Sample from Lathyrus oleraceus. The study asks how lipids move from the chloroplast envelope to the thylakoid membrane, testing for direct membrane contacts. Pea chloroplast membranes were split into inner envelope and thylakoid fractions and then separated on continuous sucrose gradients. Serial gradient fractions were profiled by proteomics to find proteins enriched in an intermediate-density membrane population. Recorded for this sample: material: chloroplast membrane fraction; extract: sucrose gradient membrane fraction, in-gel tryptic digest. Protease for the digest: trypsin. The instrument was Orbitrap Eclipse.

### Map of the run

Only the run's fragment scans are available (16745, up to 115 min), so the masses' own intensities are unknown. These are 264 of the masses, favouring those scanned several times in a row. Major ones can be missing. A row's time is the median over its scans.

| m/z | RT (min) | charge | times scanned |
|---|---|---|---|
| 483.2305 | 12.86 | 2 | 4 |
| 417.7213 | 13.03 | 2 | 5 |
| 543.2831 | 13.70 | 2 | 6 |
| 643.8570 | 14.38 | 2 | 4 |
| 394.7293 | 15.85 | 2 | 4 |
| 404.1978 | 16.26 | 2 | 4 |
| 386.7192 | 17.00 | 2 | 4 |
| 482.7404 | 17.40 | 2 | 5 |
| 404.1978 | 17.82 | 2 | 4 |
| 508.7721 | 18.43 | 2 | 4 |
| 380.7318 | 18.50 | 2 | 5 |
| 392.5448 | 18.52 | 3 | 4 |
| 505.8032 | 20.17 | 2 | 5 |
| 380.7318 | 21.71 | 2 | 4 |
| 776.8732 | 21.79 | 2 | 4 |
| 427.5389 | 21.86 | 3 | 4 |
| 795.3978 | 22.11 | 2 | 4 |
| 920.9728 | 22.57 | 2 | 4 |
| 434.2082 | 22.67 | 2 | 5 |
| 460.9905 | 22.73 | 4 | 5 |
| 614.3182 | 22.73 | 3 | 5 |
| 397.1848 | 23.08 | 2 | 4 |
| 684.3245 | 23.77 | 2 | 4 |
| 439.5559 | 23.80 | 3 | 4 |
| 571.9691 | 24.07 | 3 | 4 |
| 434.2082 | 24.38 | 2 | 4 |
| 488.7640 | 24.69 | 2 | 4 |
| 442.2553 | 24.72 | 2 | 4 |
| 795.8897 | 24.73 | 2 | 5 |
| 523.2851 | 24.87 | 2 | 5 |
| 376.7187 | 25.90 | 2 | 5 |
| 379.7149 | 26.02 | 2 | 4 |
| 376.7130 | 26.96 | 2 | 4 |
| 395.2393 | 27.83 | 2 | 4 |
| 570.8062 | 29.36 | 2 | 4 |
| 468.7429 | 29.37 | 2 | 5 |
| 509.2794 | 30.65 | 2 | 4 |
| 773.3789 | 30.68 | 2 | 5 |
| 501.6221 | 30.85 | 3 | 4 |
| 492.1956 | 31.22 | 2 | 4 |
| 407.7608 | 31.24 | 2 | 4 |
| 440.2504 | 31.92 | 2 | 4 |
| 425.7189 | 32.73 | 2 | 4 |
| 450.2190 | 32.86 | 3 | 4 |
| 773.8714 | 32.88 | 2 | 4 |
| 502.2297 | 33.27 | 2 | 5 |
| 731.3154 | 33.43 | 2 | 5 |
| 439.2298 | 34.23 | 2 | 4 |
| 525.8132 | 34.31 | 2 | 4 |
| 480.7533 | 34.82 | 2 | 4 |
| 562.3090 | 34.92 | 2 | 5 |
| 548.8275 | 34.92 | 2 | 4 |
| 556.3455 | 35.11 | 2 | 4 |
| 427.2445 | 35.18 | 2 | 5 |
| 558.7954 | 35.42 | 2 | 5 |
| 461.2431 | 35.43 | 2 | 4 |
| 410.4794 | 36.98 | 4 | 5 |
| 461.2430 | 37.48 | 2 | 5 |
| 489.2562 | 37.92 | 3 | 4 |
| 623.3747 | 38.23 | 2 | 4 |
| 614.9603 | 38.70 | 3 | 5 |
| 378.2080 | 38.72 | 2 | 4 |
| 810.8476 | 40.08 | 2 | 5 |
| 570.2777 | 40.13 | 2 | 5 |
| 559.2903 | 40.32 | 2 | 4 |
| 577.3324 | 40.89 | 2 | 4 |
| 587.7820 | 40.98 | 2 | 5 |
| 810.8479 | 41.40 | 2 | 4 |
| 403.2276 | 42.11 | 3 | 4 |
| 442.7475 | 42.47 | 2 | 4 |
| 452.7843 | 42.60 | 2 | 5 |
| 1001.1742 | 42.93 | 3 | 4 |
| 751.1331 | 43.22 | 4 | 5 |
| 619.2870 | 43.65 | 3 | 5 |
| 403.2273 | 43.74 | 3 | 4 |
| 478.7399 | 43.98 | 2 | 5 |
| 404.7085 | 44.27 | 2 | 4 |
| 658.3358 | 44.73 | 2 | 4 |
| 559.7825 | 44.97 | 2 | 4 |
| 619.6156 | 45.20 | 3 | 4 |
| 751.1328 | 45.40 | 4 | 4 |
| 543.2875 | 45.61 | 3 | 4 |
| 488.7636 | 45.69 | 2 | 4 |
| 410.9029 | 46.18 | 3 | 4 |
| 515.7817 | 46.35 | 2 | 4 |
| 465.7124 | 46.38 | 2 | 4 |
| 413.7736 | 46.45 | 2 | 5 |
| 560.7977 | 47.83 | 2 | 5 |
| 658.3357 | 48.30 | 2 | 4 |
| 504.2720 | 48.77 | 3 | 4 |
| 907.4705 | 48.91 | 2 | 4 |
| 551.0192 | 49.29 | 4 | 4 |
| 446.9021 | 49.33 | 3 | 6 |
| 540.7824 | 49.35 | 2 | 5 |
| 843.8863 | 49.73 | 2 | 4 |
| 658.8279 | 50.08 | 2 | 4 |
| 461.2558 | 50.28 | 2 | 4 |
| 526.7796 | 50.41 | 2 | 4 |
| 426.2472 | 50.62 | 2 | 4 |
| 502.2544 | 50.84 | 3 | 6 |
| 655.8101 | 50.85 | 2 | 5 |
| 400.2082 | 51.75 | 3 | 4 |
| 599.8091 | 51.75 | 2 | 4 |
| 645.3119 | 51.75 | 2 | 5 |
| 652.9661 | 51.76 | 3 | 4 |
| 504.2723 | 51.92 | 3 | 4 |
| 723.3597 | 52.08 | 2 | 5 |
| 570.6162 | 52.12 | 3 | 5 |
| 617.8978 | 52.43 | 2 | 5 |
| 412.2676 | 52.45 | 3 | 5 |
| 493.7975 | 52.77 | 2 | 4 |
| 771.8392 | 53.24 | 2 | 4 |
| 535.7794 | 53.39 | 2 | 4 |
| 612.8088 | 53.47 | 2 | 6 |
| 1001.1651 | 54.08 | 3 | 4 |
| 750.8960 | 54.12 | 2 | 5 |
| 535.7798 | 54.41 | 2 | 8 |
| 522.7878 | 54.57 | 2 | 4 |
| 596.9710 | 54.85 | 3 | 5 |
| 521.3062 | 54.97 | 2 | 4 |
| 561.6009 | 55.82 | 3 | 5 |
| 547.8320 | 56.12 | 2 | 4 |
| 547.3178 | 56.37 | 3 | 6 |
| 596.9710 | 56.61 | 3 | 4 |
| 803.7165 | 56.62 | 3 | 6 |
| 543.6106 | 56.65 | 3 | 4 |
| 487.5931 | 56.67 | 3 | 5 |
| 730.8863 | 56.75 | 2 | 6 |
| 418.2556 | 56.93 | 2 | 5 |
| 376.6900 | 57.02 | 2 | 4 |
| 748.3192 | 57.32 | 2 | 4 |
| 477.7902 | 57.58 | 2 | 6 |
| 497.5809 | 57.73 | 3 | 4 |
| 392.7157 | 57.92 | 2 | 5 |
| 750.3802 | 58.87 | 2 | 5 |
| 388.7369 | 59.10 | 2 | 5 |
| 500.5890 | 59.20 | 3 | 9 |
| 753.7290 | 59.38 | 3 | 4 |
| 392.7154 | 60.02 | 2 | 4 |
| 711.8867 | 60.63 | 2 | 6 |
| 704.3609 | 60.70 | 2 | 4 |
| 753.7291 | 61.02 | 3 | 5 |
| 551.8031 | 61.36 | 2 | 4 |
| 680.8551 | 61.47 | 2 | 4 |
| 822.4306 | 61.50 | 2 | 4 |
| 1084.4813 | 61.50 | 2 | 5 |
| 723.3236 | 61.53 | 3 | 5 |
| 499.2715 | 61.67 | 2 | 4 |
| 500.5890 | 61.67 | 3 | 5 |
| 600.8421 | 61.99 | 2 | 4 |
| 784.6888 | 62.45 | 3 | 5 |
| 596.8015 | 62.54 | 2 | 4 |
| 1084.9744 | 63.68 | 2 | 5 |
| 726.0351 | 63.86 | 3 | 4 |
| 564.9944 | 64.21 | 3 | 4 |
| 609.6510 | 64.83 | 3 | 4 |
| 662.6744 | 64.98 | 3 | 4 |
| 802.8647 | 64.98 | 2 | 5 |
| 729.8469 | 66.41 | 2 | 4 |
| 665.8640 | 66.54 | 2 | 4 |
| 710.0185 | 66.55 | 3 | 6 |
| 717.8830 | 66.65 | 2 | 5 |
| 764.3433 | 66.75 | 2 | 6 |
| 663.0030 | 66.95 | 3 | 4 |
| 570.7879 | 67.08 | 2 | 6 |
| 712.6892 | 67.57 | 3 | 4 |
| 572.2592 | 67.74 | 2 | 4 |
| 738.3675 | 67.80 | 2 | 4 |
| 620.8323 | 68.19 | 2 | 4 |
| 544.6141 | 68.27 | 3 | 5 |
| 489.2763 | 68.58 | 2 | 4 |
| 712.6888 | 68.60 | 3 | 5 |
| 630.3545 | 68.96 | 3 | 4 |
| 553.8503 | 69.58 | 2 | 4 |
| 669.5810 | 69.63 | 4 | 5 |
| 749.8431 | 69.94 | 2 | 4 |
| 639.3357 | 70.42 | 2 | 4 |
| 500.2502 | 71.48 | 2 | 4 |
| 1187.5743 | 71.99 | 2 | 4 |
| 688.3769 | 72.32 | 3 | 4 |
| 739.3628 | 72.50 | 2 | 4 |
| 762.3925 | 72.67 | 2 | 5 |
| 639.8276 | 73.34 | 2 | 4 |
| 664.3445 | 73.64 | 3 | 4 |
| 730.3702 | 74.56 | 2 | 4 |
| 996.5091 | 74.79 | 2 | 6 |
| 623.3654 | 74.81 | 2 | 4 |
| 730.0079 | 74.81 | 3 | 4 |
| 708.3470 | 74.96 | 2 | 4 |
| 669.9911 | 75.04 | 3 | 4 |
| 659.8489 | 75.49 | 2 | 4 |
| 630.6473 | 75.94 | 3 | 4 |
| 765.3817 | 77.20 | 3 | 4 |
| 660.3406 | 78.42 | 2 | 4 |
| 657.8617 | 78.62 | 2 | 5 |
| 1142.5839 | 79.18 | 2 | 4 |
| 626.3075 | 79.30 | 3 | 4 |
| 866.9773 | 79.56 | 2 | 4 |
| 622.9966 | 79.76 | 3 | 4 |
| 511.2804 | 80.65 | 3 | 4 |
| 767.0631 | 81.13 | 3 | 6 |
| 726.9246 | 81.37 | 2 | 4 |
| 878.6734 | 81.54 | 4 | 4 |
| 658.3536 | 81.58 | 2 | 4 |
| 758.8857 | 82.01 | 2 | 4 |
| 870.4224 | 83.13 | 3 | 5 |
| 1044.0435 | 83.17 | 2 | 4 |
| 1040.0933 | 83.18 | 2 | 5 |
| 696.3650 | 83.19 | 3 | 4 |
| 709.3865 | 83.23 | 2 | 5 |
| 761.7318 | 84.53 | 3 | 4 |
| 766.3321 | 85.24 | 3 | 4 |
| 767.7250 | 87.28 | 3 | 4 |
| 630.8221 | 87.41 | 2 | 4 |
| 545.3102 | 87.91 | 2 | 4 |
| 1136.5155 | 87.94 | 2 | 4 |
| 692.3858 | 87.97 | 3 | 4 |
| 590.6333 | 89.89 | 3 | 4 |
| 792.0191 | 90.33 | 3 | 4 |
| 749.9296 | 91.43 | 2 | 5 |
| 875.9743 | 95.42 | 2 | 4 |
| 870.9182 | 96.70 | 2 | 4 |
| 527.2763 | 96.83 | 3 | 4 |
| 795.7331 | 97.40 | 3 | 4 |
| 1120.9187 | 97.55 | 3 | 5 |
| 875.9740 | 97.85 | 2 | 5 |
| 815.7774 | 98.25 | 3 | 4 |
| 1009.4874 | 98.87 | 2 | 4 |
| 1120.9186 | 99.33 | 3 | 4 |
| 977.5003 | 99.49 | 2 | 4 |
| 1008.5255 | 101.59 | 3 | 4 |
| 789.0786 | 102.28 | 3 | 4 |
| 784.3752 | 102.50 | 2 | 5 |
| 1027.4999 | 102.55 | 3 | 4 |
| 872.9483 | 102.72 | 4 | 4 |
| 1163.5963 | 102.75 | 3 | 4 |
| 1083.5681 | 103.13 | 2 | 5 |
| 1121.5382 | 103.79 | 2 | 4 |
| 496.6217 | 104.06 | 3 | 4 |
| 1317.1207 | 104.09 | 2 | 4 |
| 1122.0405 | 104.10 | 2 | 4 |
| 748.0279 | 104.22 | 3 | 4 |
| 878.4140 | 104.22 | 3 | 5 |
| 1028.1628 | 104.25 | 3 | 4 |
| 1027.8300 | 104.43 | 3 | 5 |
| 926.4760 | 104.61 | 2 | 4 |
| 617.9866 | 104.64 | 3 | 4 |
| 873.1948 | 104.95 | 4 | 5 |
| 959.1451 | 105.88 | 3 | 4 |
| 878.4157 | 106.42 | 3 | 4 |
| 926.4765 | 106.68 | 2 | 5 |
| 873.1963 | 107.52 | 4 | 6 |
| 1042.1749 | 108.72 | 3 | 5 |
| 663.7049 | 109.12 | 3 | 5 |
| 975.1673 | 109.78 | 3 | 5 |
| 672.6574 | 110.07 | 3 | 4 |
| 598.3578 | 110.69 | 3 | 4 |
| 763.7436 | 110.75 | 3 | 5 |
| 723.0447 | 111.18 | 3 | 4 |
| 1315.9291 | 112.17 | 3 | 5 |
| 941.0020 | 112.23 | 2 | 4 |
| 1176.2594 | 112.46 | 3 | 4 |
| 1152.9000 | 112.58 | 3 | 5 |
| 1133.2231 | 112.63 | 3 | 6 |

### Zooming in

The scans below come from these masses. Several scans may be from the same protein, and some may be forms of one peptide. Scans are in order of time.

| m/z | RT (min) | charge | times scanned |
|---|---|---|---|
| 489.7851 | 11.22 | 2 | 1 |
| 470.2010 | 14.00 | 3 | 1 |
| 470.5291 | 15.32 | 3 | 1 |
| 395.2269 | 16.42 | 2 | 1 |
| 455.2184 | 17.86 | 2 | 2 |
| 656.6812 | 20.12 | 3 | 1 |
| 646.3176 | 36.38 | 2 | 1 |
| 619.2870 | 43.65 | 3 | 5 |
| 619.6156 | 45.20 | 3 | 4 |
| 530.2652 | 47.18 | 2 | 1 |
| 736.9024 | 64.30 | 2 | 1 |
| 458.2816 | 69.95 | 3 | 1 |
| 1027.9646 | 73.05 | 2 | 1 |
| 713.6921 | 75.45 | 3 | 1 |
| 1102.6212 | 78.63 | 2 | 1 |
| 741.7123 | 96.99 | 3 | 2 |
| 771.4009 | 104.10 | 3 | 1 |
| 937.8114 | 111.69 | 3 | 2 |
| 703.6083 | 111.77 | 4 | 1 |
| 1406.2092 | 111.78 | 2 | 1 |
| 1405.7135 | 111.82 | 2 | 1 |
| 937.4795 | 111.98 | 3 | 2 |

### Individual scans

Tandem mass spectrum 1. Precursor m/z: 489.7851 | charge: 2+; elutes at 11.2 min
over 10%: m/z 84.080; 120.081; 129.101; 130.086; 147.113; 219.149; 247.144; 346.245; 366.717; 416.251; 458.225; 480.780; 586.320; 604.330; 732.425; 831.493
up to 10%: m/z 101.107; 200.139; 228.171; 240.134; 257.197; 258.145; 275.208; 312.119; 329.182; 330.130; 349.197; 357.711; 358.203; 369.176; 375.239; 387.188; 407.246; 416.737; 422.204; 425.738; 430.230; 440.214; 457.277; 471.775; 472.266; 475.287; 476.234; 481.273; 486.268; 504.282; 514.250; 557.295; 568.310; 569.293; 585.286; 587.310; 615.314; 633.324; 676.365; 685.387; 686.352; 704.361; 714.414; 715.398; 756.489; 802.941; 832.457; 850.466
Annotated peaks:
- 147.11: y1+ +K
- 275.21: y2+ +K
- 346.25: y3+ +A
- 475.29: y4+ +E
- 604.33: y5+ +E
- 732.43: y6+ +K
- 366.72: y6++
- 831.49: y7+ +V
- 416.25: y7++
- 247.14: b2+ +FV
- 375.24: b3+ +K
- 504.28: b4+ +E
- 633.32: b5+ +E
- 704.36: b6+ +A
- 832.46: b7+ +K
- 129.10: y1-H2O+
- 130.09: y1-NH3+
- 257.20: y2-H2O+
- 457.28: y4-H2O+
- 586.32: y5-H2O+
- 587.31: y5-NH3+
- 714.41: y6-H2O+
- 715.40: y6-NH3+
- 357.71: y6-H2O++
- 358.20: y6-NH3++
- 407.25: y7-H2O++
- 486.27: b4-H2O+
- 615.31: b5-H2O+
- 686.35: b6-H2O+
- 219.15: a2+
- 676.37: a6+
- 480.78: precursor-H2O++
- 481.27: precursor-NH3++
- 200.14: int(AK)
- 228.17: int(VK)
- 240.13: int(KE-H2O)
- 258.15: int(KE)
- 312.12: int(EEA-H2O)
- 329.18: int(EAK)
- 330.13: int(EEA)
- 369.18: int(KEE-H2O)
- 387.19: int(KEE)
- 458.23: int(KEEA)
- 84.08: imm K-NH3
- 101.11: imm K
- 120.08: imm F
Best candidate: FVKEEAKK [confident, 99%]

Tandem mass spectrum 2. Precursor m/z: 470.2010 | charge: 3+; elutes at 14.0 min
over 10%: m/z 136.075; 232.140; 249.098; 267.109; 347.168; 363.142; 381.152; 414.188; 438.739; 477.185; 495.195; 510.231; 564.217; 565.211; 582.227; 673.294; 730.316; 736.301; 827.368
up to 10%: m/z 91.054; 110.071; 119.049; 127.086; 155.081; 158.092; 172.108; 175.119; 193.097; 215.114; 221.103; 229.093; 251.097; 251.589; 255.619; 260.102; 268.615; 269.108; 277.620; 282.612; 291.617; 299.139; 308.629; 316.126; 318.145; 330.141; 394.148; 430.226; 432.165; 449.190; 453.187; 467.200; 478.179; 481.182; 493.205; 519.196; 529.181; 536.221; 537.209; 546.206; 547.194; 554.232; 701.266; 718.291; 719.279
Annotated peaks:
- 175.12: y1+ +R
- 232.14: y2+ +G
- 347.17: y3+ +D
- 510.23: y4+ +Y
- 255.62: y4++
- 673.29: y5+ +Y
- 730.32: y6+ +G
- 827.37: y7+ +P
- 414.19: y7++
- 267.11: b2+ +EH
- 381.15: b3+ +N
- 495.20: b4+ +N
- 582.23: b5+ +S
- 291.62: b5++
- 736.30: b7+ +PG
- 158.09: y1-NH3+
- 215.11: y2-NH3+
- 330.14: y3-NH3+
- 493.21: y4-NH3+
- 449.19: y8-NH3++
- 249.10: b2-H2O+
- 363.14: b3-H2O+
- 477.19: b4-H2O+
- 564.22: b5-H2O+
- 282.61: b5-H2O++
- 718.29: b7-H2O+
- 719.28: b7-NH3+
- 467.20: a4+
- 554.23: a5+
- 127.09: int(PG-CO)
- 155.08: int(PG)
- 229.09: int(NN)
- 316.13: int(NNS)
- 318.15: int(PGY)
- 453.19: int(HNNS)
- 110.07: imm H
- 136.08: imm Y
Best candidate: EHNNSPGYYDGR [confident, 99%]

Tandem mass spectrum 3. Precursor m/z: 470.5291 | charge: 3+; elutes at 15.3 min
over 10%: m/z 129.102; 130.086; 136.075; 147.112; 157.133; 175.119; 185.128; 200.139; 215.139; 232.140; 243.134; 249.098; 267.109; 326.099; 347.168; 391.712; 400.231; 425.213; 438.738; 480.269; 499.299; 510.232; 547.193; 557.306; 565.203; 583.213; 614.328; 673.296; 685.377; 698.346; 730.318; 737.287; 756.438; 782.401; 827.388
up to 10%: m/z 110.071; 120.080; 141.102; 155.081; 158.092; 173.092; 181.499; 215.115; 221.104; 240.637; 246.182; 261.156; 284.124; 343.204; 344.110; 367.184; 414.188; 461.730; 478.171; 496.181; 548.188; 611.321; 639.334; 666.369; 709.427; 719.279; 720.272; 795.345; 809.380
Against scan 2, the neutral mass is about 0.98 Da heavier. The peaks in common include that scan's b2+, y1+, y2+, y3+, y4+, y5+, y6+ and y7++. Moved by the same mass: scan 2's b4+ to 496.18, b5+ to 583.21, b7+ to 737.29.
Annotated peaks:
- 175.12: y1+ +R
- 232.14: y2+ +G
- 347.17: y3+ +D
- 510.23: y4+ +Y
- 673.30: y5+ +Y
- 730.32: y6+ +G
- 414.19: y7++ +P
- 267.11: b2+ +EH
- 496.18: b4+ +NN[+0.9840]
- 583.21: b5+ +S
- 737.29: b7+ +PG
- 158.09: y1-NH3+
- 215.12: y2-NH3+
- 249.10: b2-H2O+
- 478.17: b4-H2O+
- 565.20: b5-H2O+
- 719.28: b7-H2O+
- 110.07: imm H
- 136.08: imm Y
Best candidate: EHNN[+0.9840]SPGYYDGR [possible, 60%] or EHN[+0.9840]NSPGYYDGR [unlikely, 35%]

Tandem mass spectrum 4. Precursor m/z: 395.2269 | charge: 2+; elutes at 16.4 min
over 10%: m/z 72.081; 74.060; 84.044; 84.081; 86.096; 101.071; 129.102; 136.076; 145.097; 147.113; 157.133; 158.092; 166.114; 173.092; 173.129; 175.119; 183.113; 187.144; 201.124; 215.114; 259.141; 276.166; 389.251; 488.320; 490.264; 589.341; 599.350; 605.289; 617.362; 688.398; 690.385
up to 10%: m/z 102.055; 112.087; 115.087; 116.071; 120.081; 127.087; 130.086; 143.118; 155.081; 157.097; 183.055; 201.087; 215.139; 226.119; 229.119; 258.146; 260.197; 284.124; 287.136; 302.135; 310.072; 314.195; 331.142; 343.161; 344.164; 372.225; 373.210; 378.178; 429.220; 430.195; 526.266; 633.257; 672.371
Annotated peaks:
- 175.12: y1+ +R
- 276.17: y2+ +T
- 389.25: y3+ +L
- 488.32: y4+ +V
- 617.36: y5+ +E
- 688.40: y6+ +A
- 173.09: b2+ +TA
- 302.14: b3+ +E
- 158.09: y1-NH3+
- 259.14: y2-NH3+
- 372.23: y3-NH3+
- 599.35: y5-H2O+
- 155.08: b2-H2O+
- 284.12: b3-H2O+
- 74.06: a1+
- 145.10: a2+
- 187.14: int(LT-CO)
- 201.09: int(AE)
- 201.12: int(EV-CO)
- 215.14: int(LT)
- 229.12: int(EV)
- 72.08: imm V
- 84.04: imm E-H2O
- 86.10: imm L/I
- 102.06: imm E
- 112.09: imm R-NH3
Best candidate: TAEVLTR [confident, 99%]

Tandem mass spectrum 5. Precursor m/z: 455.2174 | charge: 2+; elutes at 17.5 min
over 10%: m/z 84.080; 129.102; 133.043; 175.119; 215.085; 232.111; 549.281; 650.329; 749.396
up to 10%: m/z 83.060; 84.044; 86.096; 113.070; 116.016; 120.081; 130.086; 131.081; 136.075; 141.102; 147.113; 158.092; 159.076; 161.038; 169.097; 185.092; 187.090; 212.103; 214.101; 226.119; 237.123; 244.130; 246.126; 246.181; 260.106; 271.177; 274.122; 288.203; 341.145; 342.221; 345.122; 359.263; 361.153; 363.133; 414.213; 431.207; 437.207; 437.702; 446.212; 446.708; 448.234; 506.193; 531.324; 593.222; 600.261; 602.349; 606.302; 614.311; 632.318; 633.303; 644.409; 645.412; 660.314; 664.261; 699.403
Annotated peaks:
- 175.12: y1+ +R
- 288.20: y2+ +I
- 448.23: y3+ +C[+57.0215]
- 549.28: y4+ +T
- 650.33: y5+ +T
- 749.40: y6+ +V
- 260.11: b2+ +C[+57.0215]V
- 361.15: b3+ +T
- 158.09: y1-NH3+
- 271.18: y2-NH3+
- 431.21: y3-NH3+
- 632.32: y5-H2O+
- 633.30: y5-NH3+
- 133.04: a1+
- 232.11: a2+
- 446.21: precursor-H2O++
- 446.71: precursor-NH3++
- 246.13: int(C[+57.0215]I-CO)
- 274.12: int(C[+57.0215]I)
- 345.12: int(TTC[+57.0215]-H2O)
- 363.13: int(TTC[+57.0215])
- 86.10: imm L/I
Best candidate: C[+57.0215]VTTC[+57.0215]IR [confident, 99%]

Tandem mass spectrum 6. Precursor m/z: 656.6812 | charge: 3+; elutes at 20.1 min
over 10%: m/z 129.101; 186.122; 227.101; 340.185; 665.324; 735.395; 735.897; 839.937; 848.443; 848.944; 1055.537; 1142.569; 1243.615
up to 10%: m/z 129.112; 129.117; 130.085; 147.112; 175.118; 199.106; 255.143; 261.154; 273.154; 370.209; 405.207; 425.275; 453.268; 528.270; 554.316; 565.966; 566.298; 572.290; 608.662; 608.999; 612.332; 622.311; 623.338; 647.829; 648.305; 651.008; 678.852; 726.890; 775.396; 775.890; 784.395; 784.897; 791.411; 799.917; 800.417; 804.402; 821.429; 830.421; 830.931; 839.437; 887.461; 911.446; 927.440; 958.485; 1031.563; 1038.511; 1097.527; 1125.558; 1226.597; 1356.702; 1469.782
Annotated peaks:
- 147.11: y1+ +K
- 261.15: y2+ +N
- 405.21: y4+ +GS
- 665.32: y6+ +PY
- 821.43: y7+ +R
- 958.49: y8+ +H
- 1055.54: y9+ +P
- 528.27: y9++
- 1142.57: y10+ +S
- 1243.62: y11+ +T
- 622.31: y11++
- 1356.70: y12+ +L
- 678.85: y12++
- 1469.78: y13+ +L
- 735.40: y13++
- 799.92: y14++ +E
- 848.44: y15++ +P
- 565.97: y15+++
- 608.66: y16+++ +K
- 273.15: b3+ +SGK
- 370.21: b4+ +P
- 612.33: b6+ +EL
- 129.10: y1-H2O+
- 130.09: y1-NH3+
- 648.31: y6-NH3+
- 804.40: y7-NH3+
- 1038.51: y9-NH3+
- 1226.60: y11-NH3+
- 726.89: y13-NH3++
- 791.41: y14-NH3++
- 839.44: y15-H2O++
- 839.94: y15-NH3++
- 255.14: b3-H2O+
- 651.01: precursor-NH3+++
- 186.12: int(GK)
- 199.11: int(PE-CO)
- 227.10: int(PE)
- 340.19: int(PEL)
- 453.27: int(PELL)
- 554.32: int(PELLT)
- 129.11: imm R
- 566.30: y15+++ isotope
- 735.90: y13++ isotope
- 800.42: y14++ isotope
- 848.94: y15++ isotope
Best candidate: SGKPELLTSPHRPYGSNK [confident, 99%]

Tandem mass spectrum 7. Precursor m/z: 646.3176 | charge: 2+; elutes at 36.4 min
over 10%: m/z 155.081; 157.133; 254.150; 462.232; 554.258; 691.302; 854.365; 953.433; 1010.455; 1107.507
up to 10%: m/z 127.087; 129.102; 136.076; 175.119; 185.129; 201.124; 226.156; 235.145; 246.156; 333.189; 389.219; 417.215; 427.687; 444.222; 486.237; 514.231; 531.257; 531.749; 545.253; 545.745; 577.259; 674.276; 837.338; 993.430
Annotated peaks:
- 175.12: y1+ +R
- 246.16: y2+ +A
- 333.19: y3+ +S
- 462.23: y4+ +E
- 577.26: y5+ +D
- 691.30: y6+ +N
- 854.37: y7+ +Y
- 427.69: y7++
- 953.43: y8+ +V
- 1010.46: y9+ +G
- 1107.51: y10+ +P
- 554.26: y10++
- 185.13: b2+ +AI
- 444.22: y4-H2O+
- 674.28: y6-NH3+
- 837.34: y7-NH3+
- 993.43: y9-NH3+
- 545.25: y10-H2O++
- 545.75: y10-NH3++
- 157.13: a2+
- 127.09: int(PG-CO)
- 155.08: int(PG)
- 254.15: int(PGV)
- 417.22: int(PGVY)
- 531.26: int(PGVYN)
- 136.08: imm Y
Best candidate: AIPGVYNDESAR [confident, 99%]

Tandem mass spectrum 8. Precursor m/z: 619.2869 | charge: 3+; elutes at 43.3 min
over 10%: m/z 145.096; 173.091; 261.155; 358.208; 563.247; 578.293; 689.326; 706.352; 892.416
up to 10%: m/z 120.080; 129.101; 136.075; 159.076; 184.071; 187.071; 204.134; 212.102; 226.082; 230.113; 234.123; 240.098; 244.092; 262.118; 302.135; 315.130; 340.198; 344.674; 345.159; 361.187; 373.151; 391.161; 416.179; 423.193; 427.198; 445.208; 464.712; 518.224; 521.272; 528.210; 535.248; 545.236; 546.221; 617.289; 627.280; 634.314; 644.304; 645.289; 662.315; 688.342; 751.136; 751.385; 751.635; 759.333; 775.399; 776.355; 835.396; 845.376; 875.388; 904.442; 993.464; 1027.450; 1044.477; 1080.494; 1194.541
Annotated peaks:
- 204.13: y2+ +GK
- 261.16: y3+ +G
- 358.21: y4+ +P
- 521.27: y5+ +Y
- 578.29: y6+ +G
- 706.35: y7+ +Q
- 835.40: y8+ +E
- 892.42: y9+ +G
- 993.46: y10+ +T
- 1080.49: y11+ +S
- 1194.54: y12+ +N
- 173.09: b2+ +TA
- 302.14: b3+ +E
- 416.18: b4+ +N
- 563.25: b5+ +F
- 662.32: b6+ +V
- 776.36: b7+ +N
- 129.10: y1-H2O+
- 340.20: y4-H2O+
- 689.33: y7-NH3+
- 875.39: y9-NH3+
- 545.24: b5-H2O+
- 546.22: b5-NH3+
- 644.30: b6-H2O+
- 645.29: b6-NH3+
- 759.33: b7-NH3+
- 845.38: b8-H2O+
- 145.10: a2+
- 535.25: a5+
- 159.08: int(TG)
- 187.07: int(GE)
- 212.10: int(PGG)
- 226.08: int(EN-H2O)
- 234.12: int(NF-CO)
- 244.09: int(EN)
- 262.12: int(NF)
- 315.13: int(AEN)
- 361.19: int(NFV)
- 373.15: int(ENF-H2O)
- 391.16: int(ENF)
- 120.08: imm F
- 136.08: imm Y
Best candidate: TAENFVNSTGEQGYPGGK [confident, 99%]

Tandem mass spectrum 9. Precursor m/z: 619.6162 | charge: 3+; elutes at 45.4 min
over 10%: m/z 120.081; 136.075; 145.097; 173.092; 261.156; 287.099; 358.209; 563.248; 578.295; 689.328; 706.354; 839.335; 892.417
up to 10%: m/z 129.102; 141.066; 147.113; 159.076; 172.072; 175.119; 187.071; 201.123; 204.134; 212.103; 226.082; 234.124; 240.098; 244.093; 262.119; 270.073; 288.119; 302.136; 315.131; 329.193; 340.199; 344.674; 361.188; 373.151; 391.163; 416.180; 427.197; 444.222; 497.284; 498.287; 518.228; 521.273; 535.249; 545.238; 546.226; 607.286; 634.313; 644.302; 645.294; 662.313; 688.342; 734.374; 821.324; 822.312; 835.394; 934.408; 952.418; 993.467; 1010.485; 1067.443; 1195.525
Compared with scan 8, this peptide measures about 0.99 Da heavier. The peaks in common include that scan's y3+, y4+, y5+, y6+, y7+, y8+, y9+ and y10+. Shifted by that mass: scan 8's y12+ to 1195.53.
Annotated peaks:
- 147.11: y1+ +K
- 204.13: y2+ +G
- 261.16: y3+ +G
- 358.21: y4+ +P
- 521.27: y5+ +Y
- 578.30: y6+ +G
- 706.35: y7+ +Q
- 835.39: y8+ +E
- 892.42: y9+ +G
- 993.47: y10+ +T
- 1195.53: y12+ +N[+0.9840]S
- 173.09: b2+ +TA
- 302.14: b3+ +E
- 416.18: b4+ +N
- 563.25: b5+ +F
- 662.31: b6+ +V
- 129.10: y1-H2O+
- 340.20: y4-H2O+
- 689.33: y7-NH3+
- 545.24: b5-H2O+
- 546.23: b5-NH3+
- 644.30: b6-H2O+
- 645.29: b6-NH3+
- 145.10: a2+
- 535.25: a5+
- 141.07: int(TG-H2O)
- 159.08: int(TG)
- 187.07: int(GE)
- 212.10: int(PGG)
- 226.08: int(EN-H2O)
- 234.12: int(NF-CO)
- 244.09: int(EN)
- 262.12: int(NF)
- 288.12: int(TGE)
- 315.13: int(AEN)
- 361.19: int(NFV)
- 373.15: int(ENF-H2O)
- 391.16: int(ENF)
- 120.08: imm F
- 136.08: imm Y
Best candidate: TAENFVN[+0.9840]STGEQGYPGGK [probable, 95%]

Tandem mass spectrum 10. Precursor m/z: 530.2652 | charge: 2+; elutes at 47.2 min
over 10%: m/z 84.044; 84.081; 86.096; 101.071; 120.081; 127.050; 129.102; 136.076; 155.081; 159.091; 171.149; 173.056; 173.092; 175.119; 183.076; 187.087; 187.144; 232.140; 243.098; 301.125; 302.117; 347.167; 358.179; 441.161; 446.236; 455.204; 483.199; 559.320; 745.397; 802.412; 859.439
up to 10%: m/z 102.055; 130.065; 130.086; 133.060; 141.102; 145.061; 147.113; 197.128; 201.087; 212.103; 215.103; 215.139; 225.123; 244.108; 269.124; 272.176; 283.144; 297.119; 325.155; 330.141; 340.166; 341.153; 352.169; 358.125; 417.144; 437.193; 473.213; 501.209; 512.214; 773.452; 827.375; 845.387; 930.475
Annotated peaks:
- 175.12: y1+ +R
- 232.14: y2+ +G
- 347.17: y3+ +N[+0.9840]
- 446.24: y4+ +V
- 559.32: y5+ +I
- 745.40: y6+ +W
- 859.44: y8+ +GG
- 930.48: y9+ +A
- 201.09: b2+ +EA
- 501.21: b5+ +GGW
- 330.14: y3-NH3+
- 183.08: b2-H2O+
- 297.12: b4-H2O+
- 483.20: b5-H2O+
- 102.06: a1+
- 173.09: a2+
- 473.21: a5+
- 145.06: int(N[+0.9840]G-CO)
- 173.06: int(N[+0.9840]G)
- 215.10: int(VN[+0.9840])
- 244.11: int(GW)
- 84.04: imm E-H2O
- 86.10: imm L/I
- 159.09: imm W
Best candidate: EAGGWIVN[+0.9840]GR [confident, 99%]

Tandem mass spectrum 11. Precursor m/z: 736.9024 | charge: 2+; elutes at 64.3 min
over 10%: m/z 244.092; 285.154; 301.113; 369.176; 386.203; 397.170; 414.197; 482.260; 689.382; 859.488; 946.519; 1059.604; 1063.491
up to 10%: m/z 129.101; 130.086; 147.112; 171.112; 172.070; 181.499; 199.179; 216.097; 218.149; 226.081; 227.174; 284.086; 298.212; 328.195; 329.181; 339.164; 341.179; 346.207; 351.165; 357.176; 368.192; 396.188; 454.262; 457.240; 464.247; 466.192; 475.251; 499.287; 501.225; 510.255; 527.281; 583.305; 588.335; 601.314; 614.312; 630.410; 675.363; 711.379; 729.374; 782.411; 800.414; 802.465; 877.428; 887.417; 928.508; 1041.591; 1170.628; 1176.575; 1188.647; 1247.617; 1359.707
Annotated peaks:
- 147.11: y1+ +K
- 218.15: y2+ +A
- 346.21: y3+ +Q
- 475.25: y4+ +E
- 588.34: y5+ +L
- 689.38: y6+ +T
- 802.47: y7+ +L
- 859.49: y8+ +G
- 946.52: y9+ +S
- 1059.60: y10+ +I
- 1188.65: y11+ +E
- 1359.71: y13+ +GN
- 171.11: b2+ +LG
- 285.15: b3+ +N
- 414.20: b4+ +E
- 527.28: b5+ +I
- 614.31: b6+ +S
- 129.10: y1-H2O+
- 130.09: y1-NH3+
- 328.20: y3-H2O+
- 329.18: y3-NH3+
- 457.24: y4-H2O+
- 928.51: y9-H2O+
- 1041.59: y10-H2O+
- 1170.63: y11-H2O+
- 396.19: b4-H2O+
- 397.17: b4-NH3+
- 510.26: b5-NH3+
- 386.20: a4+
- 499.29: a5+
- 172.07: int(GN)
- 216.10: int(NE-CO)
- 226.08: int(NE-H2O)
- 244.09: int(NE)
- 301.11: int(GNE)
- 339.16: int(NEI-H2O)
- 357.18: int(NEI)
Best candidate: LGNEISGLTLEQAK [confident, 99%]
Likely also present: ILAIGESDDNSVIK (2+, m/z 737.39): b2+ 227.17, b3+ 298.21, y6+ 675.36, y8+ 877.43, y10+ 1063.49, y11+ 1176.58, y12+ 1247.62

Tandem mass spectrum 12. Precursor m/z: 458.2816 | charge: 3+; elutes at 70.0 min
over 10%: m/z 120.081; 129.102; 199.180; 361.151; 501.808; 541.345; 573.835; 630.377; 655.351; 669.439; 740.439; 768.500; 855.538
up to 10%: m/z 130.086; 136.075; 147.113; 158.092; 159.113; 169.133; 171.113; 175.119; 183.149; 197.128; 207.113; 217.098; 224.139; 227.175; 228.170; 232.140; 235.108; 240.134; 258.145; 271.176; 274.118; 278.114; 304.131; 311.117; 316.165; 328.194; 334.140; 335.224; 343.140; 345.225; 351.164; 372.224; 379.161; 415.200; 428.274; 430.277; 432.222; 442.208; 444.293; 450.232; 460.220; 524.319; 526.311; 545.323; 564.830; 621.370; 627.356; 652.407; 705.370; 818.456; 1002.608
Annotated peaks:
- 175.12: y1+ +R
- 232.14: y2+ +G
- 345.23: y3+ +L
- 444.29: y4+ +V
- 541.35: y5+ +P
- 271.18: y5++
- 669.44: y6+ +K
- 335.22: y6++
- 855.54: y8+ +SV
- 428.27: y8++
- 1002.61: y9+ +F
- 501.81: y9++
- 545.32: y10++ +S
- 573.84: y11++ +G
- 630.38: y12++ +L
- 227.18: b2+ +LL
- 158.09: y1-NH3+
- 328.19: y3-NH3+
- 524.32: y5-NH3+
- 652.41: y6-NH3+
- 564.83: y11-H2O++
- 621.37: y12-H2O++
- 199.18: a2+
- 169.13: int(PV-CO)
- 171.11: int(LG)
- 197.13: int(PV)
- 207.11: int(SF-CO)
- 217.10: int(SF-H2O)
- 228.17: int(VK)
- 235.11: int(SF)
- 240.13: int(LGS-H2O)
- 258.15: int(LGS)
- 379.16: int(GSFS)
- 120.08: imm F
Best candidate: LLGSFSVKPVLGR [confident, 99%]

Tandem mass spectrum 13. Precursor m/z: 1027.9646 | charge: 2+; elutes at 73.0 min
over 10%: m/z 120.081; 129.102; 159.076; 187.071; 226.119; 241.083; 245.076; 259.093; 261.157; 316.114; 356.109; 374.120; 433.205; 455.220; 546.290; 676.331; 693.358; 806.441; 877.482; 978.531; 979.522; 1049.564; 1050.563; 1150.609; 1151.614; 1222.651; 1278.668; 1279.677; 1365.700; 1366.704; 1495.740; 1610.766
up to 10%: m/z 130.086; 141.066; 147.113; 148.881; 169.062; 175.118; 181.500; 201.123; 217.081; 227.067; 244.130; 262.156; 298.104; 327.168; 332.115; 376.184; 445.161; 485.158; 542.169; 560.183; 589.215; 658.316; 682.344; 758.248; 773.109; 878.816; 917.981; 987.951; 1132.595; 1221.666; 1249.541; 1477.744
Annotated peaks:
- 147.11: y1+ +K
- 261.16: y2+ +N
- 376.18: y3+ +D
- 433.21: y4+ +G
- 546.29: y5+ +L
- 693.36: y6+ +F
- 806.44: y7+ +I
- 877.48: y8+ +A
- 978.53: y9+ +T
- 1049.56: y10+ +A
- 1150.61: y11+ +T
- 1221.67: y12+ +A
- 1278.67: y13+ +G
- 1365.70: y14+ +S
- 187.07: b2+ +GE
- 316.11: b3+ +E
- 445.16: b4+ +E
- 560.18: b5+ +D
- 129.10: y1-H2O+
- 130.09: y1-NH3+
- 244.13: y2-NH3+
- 676.33: y6-NH3+
- 1132.60: y11-H2O+
- 169.06: b2-H2O+
- 298.10: b3-H2O+
- 542.17: b5-H2O+
- 758.25: b7-H2O+
- 159.08: a2+
- 217.08: int(ES)
- 227.07: int(ED-H2O)
- 241.08: int(EE-H2O)
- 245.08: int(ED)
- 259.09: int(EE)
- 356.11: int(EED-H2O)
- 374.12: int(EED)
- 120.08: imm F
- 1050.56: y10+ isotope
- 1151.61: y11+ isotope
- 1279.68: y13+ isotope
- 1366.70: y14+ isotope
Best candidate: GEEEDESGATATAIFLGDNK via the M+1 peak [confident, 99%]

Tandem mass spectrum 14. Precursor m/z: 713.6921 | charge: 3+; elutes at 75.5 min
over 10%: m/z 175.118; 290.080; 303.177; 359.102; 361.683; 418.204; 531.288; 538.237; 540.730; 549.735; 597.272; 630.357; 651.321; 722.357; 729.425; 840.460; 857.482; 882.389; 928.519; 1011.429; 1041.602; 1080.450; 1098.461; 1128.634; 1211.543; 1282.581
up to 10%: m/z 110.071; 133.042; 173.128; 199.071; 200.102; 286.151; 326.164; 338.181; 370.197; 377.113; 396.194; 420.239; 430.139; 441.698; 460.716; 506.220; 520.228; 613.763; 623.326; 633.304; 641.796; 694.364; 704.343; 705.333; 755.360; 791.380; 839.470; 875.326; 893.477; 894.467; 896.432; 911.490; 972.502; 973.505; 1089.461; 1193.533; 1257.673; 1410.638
Annotated peaks:
- 175.12: y1+ +R
- 303.18: y2+ +Q
- 418.20: y3+ +D
- 531.29: y4+ +L
- 630.36: y5+ +V
- 729.43: y6+ +V
- 857.48: y7+ +Q
- 928.52: y8+ +A
- 1041.60: y9+ +L
- 1128.63: y10+ +S
- 1257.67: y11+ +E
- 538.24: b5+
- 651.32: b6+ +L
- 326.16: b6++
- 722.36: b7+ +A
- 361.68: b7++
- 882.39: b8+ +C[+57.0215]
- 441.70: b8++
- 1011.43: b9+ +E
- 506.22: b9++
- 1098.46: b10+ +S
- 549.74: b10++
- 1211.54: b11+ +L
- 1282.58: b12+ +A
- 641.80: b12++
- 1410.64: b13+ +Q
- 755.36: b14++ +V
- 286.15: y2-NH3+
- 839.47: y7-H2O+
- 840.46: y7-NH3+
- 420.24: y7-H2O++
- 911.49: y8-NH3+
- 520.23: b5-H2O+
- 633.30: b6-H2O+
- 704.34: b7-H2O+
- 705.33: b7-NH3+
- 1080.45: b10-H2O+
- 540.73: b10-H2O++
- 1193.53: b11-H2O+
- 597.27: b11-H2O++
- 623.33: a6+
- 694.36: a7+
- 200.10: int(AQ)
- 290.08: int(C[+57.0215]E)
- 359.10: int(C[+57.0215]ES-H2O)
- 377.11: int(C[+57.0215]ES)
- 110.07: imm H
- 133.04: imm C(cam)
Best candidate: HGNTQLAC[+57.0215]ESLAQVVLDQR [confident, 99%]

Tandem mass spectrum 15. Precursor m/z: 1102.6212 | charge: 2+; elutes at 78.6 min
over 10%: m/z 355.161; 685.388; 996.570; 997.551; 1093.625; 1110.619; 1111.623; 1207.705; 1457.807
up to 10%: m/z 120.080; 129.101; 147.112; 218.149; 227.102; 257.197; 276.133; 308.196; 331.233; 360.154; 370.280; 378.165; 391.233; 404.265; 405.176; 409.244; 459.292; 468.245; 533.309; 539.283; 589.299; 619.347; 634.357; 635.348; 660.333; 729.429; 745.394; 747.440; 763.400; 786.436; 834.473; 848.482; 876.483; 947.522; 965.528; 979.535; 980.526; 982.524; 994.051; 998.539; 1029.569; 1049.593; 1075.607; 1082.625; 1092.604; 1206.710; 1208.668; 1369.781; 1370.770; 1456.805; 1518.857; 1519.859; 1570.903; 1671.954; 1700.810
Annotated peaks:
- 147.11: y1+ +K
- 218.15: y2+ +A
- 331.23: y3+ +L
- 459.29: y4+ +Q
- 685.39: y6+ +PE
- 786.44: y7+ +T
- 996.57: y9+ +PL
- 1093.63: y10+ +P
- 1206.71: y11+ +L
- 1369.78: y12+ +Y
- 1456.81: y13+ +S
- 257.20: b2+ +KK
- 404.27: b3+ +F
- 533.31: b4+ +E
- 634.36: b5+ +T
- 747.44: b6+ +L
- 834.47: b7+ +S
- 1110.62: b9+ +YL
- 1518.86: b13+
- 129.10: y1-H2O+
- 1075.61: y10-H2O+
- 1029.57: y18-NH3++
- 729.43: b6-H2O+
- 1092.60: b9-H2O+
- 1082.63: a9+
- 227.10: int(PE)
- 308.20: int(LPP)
- 355.16: int(PEQ)
- 360.15: int(FET-H2O)
- 378.17: int(FET)
- 409.24: int(PPLT)
- 468.25: int(PEQL)
- 539.28: int(PEQLA)
- 120.08: imm F
- 1111.62: b9+ isotope
- 1207.71: y11+ isotope
- 1457.81: y13+ isotope
- 1519.86: b13+ isotope
Best candidate: KKFETLSYLPPLTPEQLAK via the M+1 peak [confident, 99%]

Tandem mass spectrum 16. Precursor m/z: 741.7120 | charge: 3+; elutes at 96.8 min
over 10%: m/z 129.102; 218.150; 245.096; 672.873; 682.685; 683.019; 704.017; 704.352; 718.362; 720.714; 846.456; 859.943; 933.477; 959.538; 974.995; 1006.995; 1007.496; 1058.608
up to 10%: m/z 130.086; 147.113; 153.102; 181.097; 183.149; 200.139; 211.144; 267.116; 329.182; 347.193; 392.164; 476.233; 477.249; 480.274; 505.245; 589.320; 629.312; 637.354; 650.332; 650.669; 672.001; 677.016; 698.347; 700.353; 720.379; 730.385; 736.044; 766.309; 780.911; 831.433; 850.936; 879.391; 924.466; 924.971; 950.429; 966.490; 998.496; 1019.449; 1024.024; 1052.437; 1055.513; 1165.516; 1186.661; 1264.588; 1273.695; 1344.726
Annotated peaks:
- 147.11: y1+ +K
- 218.15: y2+ +A
- 347.19: y3+ +E
- 476.23: y4+ +E
- 589.32: y5+ +L
- 718.36: y6+ +E
- 846.46: y7+ +K
- 959.54: y8+ +L
- 480.27: y8++
- 1058.61: y9+ +V
- 1186.66: y10+ +Q
- 1273.70: y11+ +S
- 637.35: y11++
- 1344.73: y12+ +A
- 672.87: y12++
- 730.39: y13++ +D
- 780.91: y14++ +T
- 831.43: y15++ +T
- 859.94: y16++ +G
- 933.48: y17++ +F
- 1007.00: y18++ +M[+15.9949]
- 1055.51: y19++ +P
- 704.02: y19+++
- 211.14: b2+ +LP
- 505.25: b4+ +M[+15.9949]F
- 879.39: b8+
- 950.43: b9+ +A
- 1165.52: b11+ +SQ
- 1264.59: b12+ +V
- 129.10: y1-H2O+
- 130.09: y1-NH3+
- 200.14: y2-H2O+
- 329.18: y3-H2O+
- 700.35: y6-H2O+
- 850.94: y16-H2O++
- 924.47: y17-H2O++
- 924.97: y17-NH3++
- 975.00: y18-CH4SO++
- 1019.45: b10-H2O+
- 183.15: a2+
- 720.38: precursor-CH4SO+++
- 245.10: int(PM[+15.9949])
- 392.16: int(PM[+15.9949]F)
- 704.35: y19+++ isotope
- 720.71: precursor-CH4SO+++ isotope
- 1007.50: y18++ isotope
Best candidate: LPM[+15.9949]FGTTDASQVLKELEEAK [confident, 99%]

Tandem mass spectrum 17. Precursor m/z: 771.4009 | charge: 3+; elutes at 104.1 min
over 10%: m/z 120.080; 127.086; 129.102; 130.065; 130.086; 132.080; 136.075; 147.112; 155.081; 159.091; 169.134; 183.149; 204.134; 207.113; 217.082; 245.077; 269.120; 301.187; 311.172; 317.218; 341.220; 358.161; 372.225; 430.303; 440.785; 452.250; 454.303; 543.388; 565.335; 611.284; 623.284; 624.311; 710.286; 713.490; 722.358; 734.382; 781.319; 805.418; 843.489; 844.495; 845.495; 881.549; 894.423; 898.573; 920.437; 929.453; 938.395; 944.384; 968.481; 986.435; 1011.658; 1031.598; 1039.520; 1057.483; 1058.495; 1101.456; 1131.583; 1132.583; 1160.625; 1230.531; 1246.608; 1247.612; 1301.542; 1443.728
Annotated peaks:
- 147.11: y1+ +K
- 204.13: y2+ +G
- 317.22: y3+ +L
- 430.30: y4+ +L
- 543.39: y5+ +L
- 713.49: y7+ +GL
- 898.57: y9+ +QG
- 1011.66: y10+ +L
- 245.08: b2+ +DE
- 358.16: b3+ +L
- 938.40: b7+
- 1101.46: b8+ +Y
- 1301.54: b10+ +EA
- 129.10: y1-H2O+
- 130.09: y1-NH3+
- 881.55: y9-NH3+
- 217.08: a2+
- 341.22: int(GGLL)
- 136.08: imm Y
Best candidate: DELYKEC[+57.0215]YEALQGGLLLLGK [confident, 99%]

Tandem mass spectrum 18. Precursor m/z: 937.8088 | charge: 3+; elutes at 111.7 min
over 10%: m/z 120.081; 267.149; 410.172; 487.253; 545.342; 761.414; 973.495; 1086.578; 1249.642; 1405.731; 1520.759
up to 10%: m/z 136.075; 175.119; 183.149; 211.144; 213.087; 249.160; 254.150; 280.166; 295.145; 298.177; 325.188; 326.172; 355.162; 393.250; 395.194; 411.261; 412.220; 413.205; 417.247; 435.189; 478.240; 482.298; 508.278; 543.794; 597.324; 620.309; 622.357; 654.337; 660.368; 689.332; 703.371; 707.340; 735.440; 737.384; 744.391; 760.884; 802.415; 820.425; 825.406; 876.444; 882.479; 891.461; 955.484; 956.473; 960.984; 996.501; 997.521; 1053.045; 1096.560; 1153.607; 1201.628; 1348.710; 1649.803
Annotated peaks:
- 175.12: y1+ +R
- 417.25: y3+ +LE
- 545.34: y4+ +K
- 660.37: y5+ +D
- 761.41: y6+ +T
- 876.44: y7+ +D
- 973.50: y8+ +P
- 487.25: y8++
- 1086.58: y9+ +I
- 543.79: y9++
- 1249.64: y10+ +Y
- 1348.71: y11+ +V
- 1405.73: y12+ +G
- 703.37: y12++
- 1520.76: y13+ +N[+0.9840]
- 760.88: y13++
- 1649.80: y14+ +E
- 825.41: y14++
- 960.98: y17++ +GTI
- 996.50: y18++ +A
- 1053.05: y19++ +L
- 1096.56: y20++ +S
- 1201.63: y22++ +PL
- 295.15: b2+ +FF
- 410.17: b3+ +D
- 620.31: b5+ +PL
- 707.34: b6+ +S
- 820.43: b7+ +L
- 891.46: b8+ +A
- 744.39: y6-NH3+
- 955.48: y8-H2O+
- 956.47: y8-NH3+
- 689.33: b6-H2O+
- 802.42: b7-H2O+
- 267.15: a2+
- 183.15: int(PL-CO)
- 211.14: int(PL)
- 213.09: int(DP)
- 280.17: int(PLS-H2O)
- 298.18: int(PLS)
- 326.17: int(DPL)
- 411.26: int(PLSL)
- 413.21: int(DPLS)
- 435.19: int(N[+0.9840]GVY)
- 482.30: int(PLSLA)
- 120.08: imm F
- 136.08: imm Y
Best candidate: FFDPLSLAGTIEN[+0.9840]GVYIPDTDKLER [confident, 99%]

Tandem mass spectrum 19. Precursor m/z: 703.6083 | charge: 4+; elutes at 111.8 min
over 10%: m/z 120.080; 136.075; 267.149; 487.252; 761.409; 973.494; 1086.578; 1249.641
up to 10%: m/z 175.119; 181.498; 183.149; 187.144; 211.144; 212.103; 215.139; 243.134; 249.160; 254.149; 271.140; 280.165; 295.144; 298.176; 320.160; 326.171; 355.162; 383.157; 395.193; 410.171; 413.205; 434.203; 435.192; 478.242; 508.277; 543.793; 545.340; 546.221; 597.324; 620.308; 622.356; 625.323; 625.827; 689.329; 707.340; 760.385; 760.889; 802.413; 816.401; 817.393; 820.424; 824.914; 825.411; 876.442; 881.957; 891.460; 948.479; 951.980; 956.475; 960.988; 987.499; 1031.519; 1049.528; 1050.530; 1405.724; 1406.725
The same neutral mass as scan 18, in a different charge state and at about the same time. Recurring here: that scan's y8++, y9+, y9++, y10+, y12+, y13++, y14++ and y17++.
Annotated peaks:
- 175.12: y1+ +R
- 545.34: y4+ +KLE
- 761.41: y6+ +TD
- 876.44: y7+ +D
- 973.49: y8+ +P
- 487.25: y8++
- 1086.58: y9+ +I
- 543.79: y9++
- 1249.64: y10+ +Y
- 625.32: y10++
- 1405.72: y12+ +GV
- 760.89: y13++ +N[+0.9840]
- 825.41: y14++ +E
- 960.99: y17++ +GTI
- 295.14: b2+ +FF
- 410.17: b3+ +D
- 620.31: b5+ +PL
- 707.34: b6+ +S
- 820.42: b7+ +L
- 891.46: b8+ +A
- 948.48: b9+ +G
- 1049.53: b10+ +T
- 956.48: y8-NH3+
- 478.24: y8-H2O++
- 816.40: y14-H2O++
- 951.98: y17-H2O++
- 987.50: y18-H2O++
- 689.33: b6-H2O+
- 802.41: b7-H2O+
- 1031.52: b10-H2O+
- 267.15: a2+
- 183.15: int(PL-CO)
- 187.14: int(TI-CO)
- 211.14: int(PL)
- 215.14: int(TI)
- 243.13: int(IE)
- 280.17: int(PLS-H2O)
- 298.18: int(PLS)
- 320.16: int(GVY)
- 326.17: int(DPL)
- 413.21: int(DPLS)
- 120.08: imm F
- 136.08: imm Y
- 625.83: y10++ isotope
- 1050.53: b10+ isotope
- 1406.73: y12+ isotope
Best candidate: FFDPLSLAGTIEN[+0.9840]GVYIPDTDKLER [probable, 90%]

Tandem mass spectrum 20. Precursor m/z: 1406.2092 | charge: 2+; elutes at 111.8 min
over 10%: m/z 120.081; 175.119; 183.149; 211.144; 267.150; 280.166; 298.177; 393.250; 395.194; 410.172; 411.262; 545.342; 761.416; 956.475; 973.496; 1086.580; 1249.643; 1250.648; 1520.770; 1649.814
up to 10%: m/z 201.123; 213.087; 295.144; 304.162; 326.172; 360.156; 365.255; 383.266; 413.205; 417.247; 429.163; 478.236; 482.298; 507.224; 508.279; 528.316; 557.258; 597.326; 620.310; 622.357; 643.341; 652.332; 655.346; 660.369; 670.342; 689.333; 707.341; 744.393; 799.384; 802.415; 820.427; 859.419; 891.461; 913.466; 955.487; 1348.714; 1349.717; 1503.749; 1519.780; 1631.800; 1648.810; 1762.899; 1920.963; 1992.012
The same neutral mass as scan 19, in a different charge state and at about the same time. Recurring here: that scan's b7+, b8+, y1+, y4+, y6+, y8+, y9+ and y10+.
Annotated peaks:
- 175.12: y1+ +R
- 304.16: y2+ +E
- 417.25: y3+ +L
- 545.34: y4+ +K
- 660.37: y5+ +D
- 761.42: y6+ +T
- 973.50: y8+ +PD
- 1086.58: y9+ +I
- 1249.64: y10+ +Y
- 1348.71: y11+ +V
- 1520.77: y13+ +N[+0.9840]G
- 1649.81: y14+ +E
- 1762.90: y15+ +I
- 1920.96: y17+ +GT
- 1992.01: y18+ +A
- 295.14: b2+ +FF
- 410.17: b3+ +D
- 507.22: b4+ +P
- 620.31: b5+ +L
- 707.34: b6+ +S
- 820.43: b7+ +L
- 891.46: b8+ +A
- 528.32: y4-NH3+
- 643.34: y5-NH3+
- 744.39: y6-NH3+
- 859.42: y7-NH3+
- 955.49: y8-H2O+
- 956.48: y8-NH3+
- 1503.75: y13-NH3+
- 1631.80: y14-H2O+
- 689.33: b6-H2O+
- 802.42: b7-H2O+
- 267.15: a2+
- 183.15: int(PL-CO)
- 201.12: int(LS)
- 211.14: int(PL)
- 213.09: int(DP)
- 280.17: int(PLS-H2O)
- 298.18: int(PLS)
- 326.17: int(DPL)
- 360.16: int(FDP)
- 411.26: int(PLSL)
- 413.21: int(DPLS)
- 429.16: int(PDTD)
- 482.30: int(PLSLA)
- 557.26: int(PDTDK)
- 670.34: int(PDTDKL)
- 120.08: imm F
- 1250.65: y10+ isotope
- 1349.72: y11+ isotope
Best candidate: FFDPLSLAGTIEN[+0.9840]GVYIPDTDKLER [probable, 90%]

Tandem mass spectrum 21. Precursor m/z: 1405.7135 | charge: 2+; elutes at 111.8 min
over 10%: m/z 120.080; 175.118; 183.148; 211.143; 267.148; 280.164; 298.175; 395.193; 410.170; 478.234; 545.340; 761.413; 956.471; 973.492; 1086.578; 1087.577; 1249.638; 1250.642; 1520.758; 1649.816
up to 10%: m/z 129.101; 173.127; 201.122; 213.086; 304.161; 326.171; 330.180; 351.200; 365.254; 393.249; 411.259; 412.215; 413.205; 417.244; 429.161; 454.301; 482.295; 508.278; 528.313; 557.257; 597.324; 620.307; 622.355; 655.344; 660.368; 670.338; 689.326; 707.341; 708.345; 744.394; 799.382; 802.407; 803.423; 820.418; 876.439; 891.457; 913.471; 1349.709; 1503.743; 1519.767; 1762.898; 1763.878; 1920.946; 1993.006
Compared with scan 20, the neutral mass is about 0.99 Da lighter. Recurring here: that scan's y2+, y3+, y4+, y5+, y6+, y8+, y9+ and y10+. Shifted by that mass: that scan's y13+ to 1519.77.
Annotated peaks:
- 175.12: y1+ +R
- 304.16: y2+ +E
- 417.24: y3+ +L
- 545.34: y4+ +K
- 660.37: y5+ +D
- 761.41: y6+ +T
- 876.44: y7+ +D
- 973.49: y8+ +P
- 1086.58: y9+ +I
- 1249.64: y10+ +Y
- 1519.77: y13+ +NGV
- 410.17: b3+ +FFD
- 620.31: b5+ +PL
- 707.34: b6+ +S
- 820.42: b7+ +L
- 891.46: b8+ +A
- 528.31: y4-NH3+
- 956.47: y8-NH3+
- 689.33: b6-H2O+
- 802.41: b7-H2O+
- 267.15: a2+
- 173.13: int(LS-CO)
- 183.15: int(PL-CO)
- 201.12: int(LS)
- 211.14: int(PL)
- 213.09: int(DP)
- 280.16: int(PLS-H2O)
- 298.18: int(PLS)
- 326.17: int(DPL)
- 411.26: int(PLSL)
- 413.21: int(DPLS)
- 429.16: int(PDTD)
- 482.30: int(PLSLA)
- 557.26: int(PDTDK)
- 670.34: int(PDTDKL)
- 120.08: imm F
- 1087.58: y9+ isotope
- 1250.64: y10+ isotope
- 1520.76: y13+ isotope
Best candidate: FFDPLSLAGTIENGVYIPDTDKLER [confident, 99%]

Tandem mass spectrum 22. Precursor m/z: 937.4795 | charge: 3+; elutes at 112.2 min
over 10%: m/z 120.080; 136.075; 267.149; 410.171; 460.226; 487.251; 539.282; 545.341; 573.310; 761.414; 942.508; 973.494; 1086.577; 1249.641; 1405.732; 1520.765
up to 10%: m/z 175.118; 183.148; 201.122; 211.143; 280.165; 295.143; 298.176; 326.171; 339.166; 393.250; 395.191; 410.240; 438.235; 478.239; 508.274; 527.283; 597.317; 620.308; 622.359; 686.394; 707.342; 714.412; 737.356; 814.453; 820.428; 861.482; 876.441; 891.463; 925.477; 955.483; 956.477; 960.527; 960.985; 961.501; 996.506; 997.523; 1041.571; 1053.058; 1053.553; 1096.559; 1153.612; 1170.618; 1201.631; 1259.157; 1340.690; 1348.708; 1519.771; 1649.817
Same neutral mass as scan 21, in a different charge state and at about the same time. Shared peaks include scan 21's y1+, y4+, y6+, y7+, y8+, y9+, y10+ and y13+.
Annotated peaks:
- 175.12: y1+ +R
- 545.34: y4+ +KLE
- 761.41: y6+ +TD
- 876.44: y7+ +D
- 973.49: y8+ +P
- 487.25: y8++
- 1086.58: y9+ +I
- 1249.64: y10+ +Y
- 1348.71: y11+ +V
- 1405.73: y12+ +G
- 1519.77: y13+ +N
- 295.14: b2+ +FF
- 410.17: b3+ +D
- 620.31: b5+ +PL
- 707.34: b6+ +S
- 820.43: b7+ +L
- 891.46: b8+ +A
- 955.48: y8-H2O+
- 956.48: y8-NH3+
- 478.24: y8-H2O++
- 267.15: a2+
- 183.15: int(PL-CO)
- 201.12: int(LS)
- 211.14: int(PL)
- 280.17: int(PLS-H2O)
- 298.18: int(PLS)
- 326.17: int(DPL)
- 120.08: imm F
- 136.08: imm Y
Best candidate: FFDPLSLAGTIENGVYIPDTDKLER [confident, 99%]

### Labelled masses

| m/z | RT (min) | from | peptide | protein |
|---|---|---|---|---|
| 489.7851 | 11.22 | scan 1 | FVKEEAKK | Transmembrane protein (A0A9D4X5Q5) |
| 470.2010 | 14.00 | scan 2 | EHNNSPGYYDGR | a variant or close relative of RBCS.3A |
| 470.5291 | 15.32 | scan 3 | EHNN[+0.9840]SPGYYDGR (site uncertain) | a variant or close relative of RBCS.3A |
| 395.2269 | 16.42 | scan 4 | TAEVLTR | Uncharacterized protein (A0A9D5A420) |
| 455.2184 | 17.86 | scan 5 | C[+57.0215]VTTC[+57.0215]IR | Uncharacterized protein (A0A9D4VYE8) |
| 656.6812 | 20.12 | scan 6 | SGKPELLTSPHRPYGSNK | protein-serine/threonine phosphatase (A0A9D5AF47) |
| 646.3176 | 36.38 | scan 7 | AIPGVYNDESAR | Uncharacterized protein (A0A9D5A420) |
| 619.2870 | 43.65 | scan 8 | TAENFVNSTGEQGYPGGK | Chlorophyll a-b binding protein, chloroplastic (A0A9D5BRN9) |
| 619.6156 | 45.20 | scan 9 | TAENFVN[+0.9840]STGEQGYPGGK | Chlorophyll a-b binding protein, chloroplastic (A0A9D5BRN9) |
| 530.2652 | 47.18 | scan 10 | EAGGWIVN[+0.9840]GR | protein-serine/threonine phosphatase (A0A9D5AF47) |
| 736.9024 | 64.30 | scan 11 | LGNEISGLTLEQAK | 60S ribosomal protein L12 (A0A9D5BEX2) |
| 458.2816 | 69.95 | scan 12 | LLGSFSVKPVLGR | Uncharacterized protein (A0A9D5A420) |
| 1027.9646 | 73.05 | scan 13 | GEEEDESGATATAIFLGDNK via the M+1 peak | protein-serine/threonine phosphatase (A0A9D5AF47) |
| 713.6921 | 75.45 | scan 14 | HGNTQLAC[+57.0215]ESLAQVVLDQR | protein-serine/threonine phosphatase (A0A9D5AF47) |
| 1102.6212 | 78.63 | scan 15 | KKFETLSYLPPLTPEQLAK via the M+1 peak | a variant or close relative of RBCS.3A |
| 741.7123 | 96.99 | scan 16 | LPM[+15.9949]FGTTDASQVLKELEEAK | a variant or close relative of RBCS.3A |
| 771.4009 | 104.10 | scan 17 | DELYKEC[+57.0215]YEALQGGLLLLGK | protein-serine/threonine phosphatase (A0A9D5AF47) |
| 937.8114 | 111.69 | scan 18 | FFDPLSLAGTIEN[+0.9840]GVYIPDTDKLER | Chlorophyll a-b binding protein, chloroplastic (A0A9D5BRN9) |
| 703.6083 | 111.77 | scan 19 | FFDPLSLAGTIEN[+0.9840]GVYIPDTDKLER | Chlorophyll a-b binding protein, chloroplastic (A0A9D5BRN9) |
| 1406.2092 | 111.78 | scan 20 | FFDPLSLAGTIEN[+0.9840]GVYIPDTDKLER | Chlorophyll a-b binding protein, chloroplastic (A0A9D5BRN9) |
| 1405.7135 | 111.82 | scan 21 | FFDPLSLAGTIENGVYIPDTDKLER | Chlorophyll a-b binding protein, chloroplastic (A0A9D5BRN9) |
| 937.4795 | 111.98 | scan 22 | FFDPLSLAGTIENGVYIPDTDKLER | Chlorophyll a-b binding protein, chloroplastic (A0A9D5BRN9) |

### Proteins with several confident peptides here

- Scans 2, 3, 15 and 16: 3 peptides of Ribulose bisphosphate carboxylase small subunit, chloroplastic 3 (RBCS.3A, P07689) or of its close relatives.
- Scans 4, 7 and 12: 3 peptides of Uncharacterized protein (KIW84_060571, A0A9D5A420). These scans cover residues 173-179, 182-194 and 230-241 of its 256 residues.
- Scans 6, 10, 13, 14 and 17: 5 peptides of protein-serine/threonine phosphatase (KIW84_052355, A0A9D5AF47). These scans cover residues 115-134, 162-181, 197-214, 225-234 and 327-345 of its 398 residues.
- Scans 8, 9, 18, 19, 20, 21 and 22: 2 peptides of Chlorophyll a-b binding protein, chloroplastic (KIW84_015744, A0A9D5BRN9). These scans cover residues 183-225 of its 260 residues.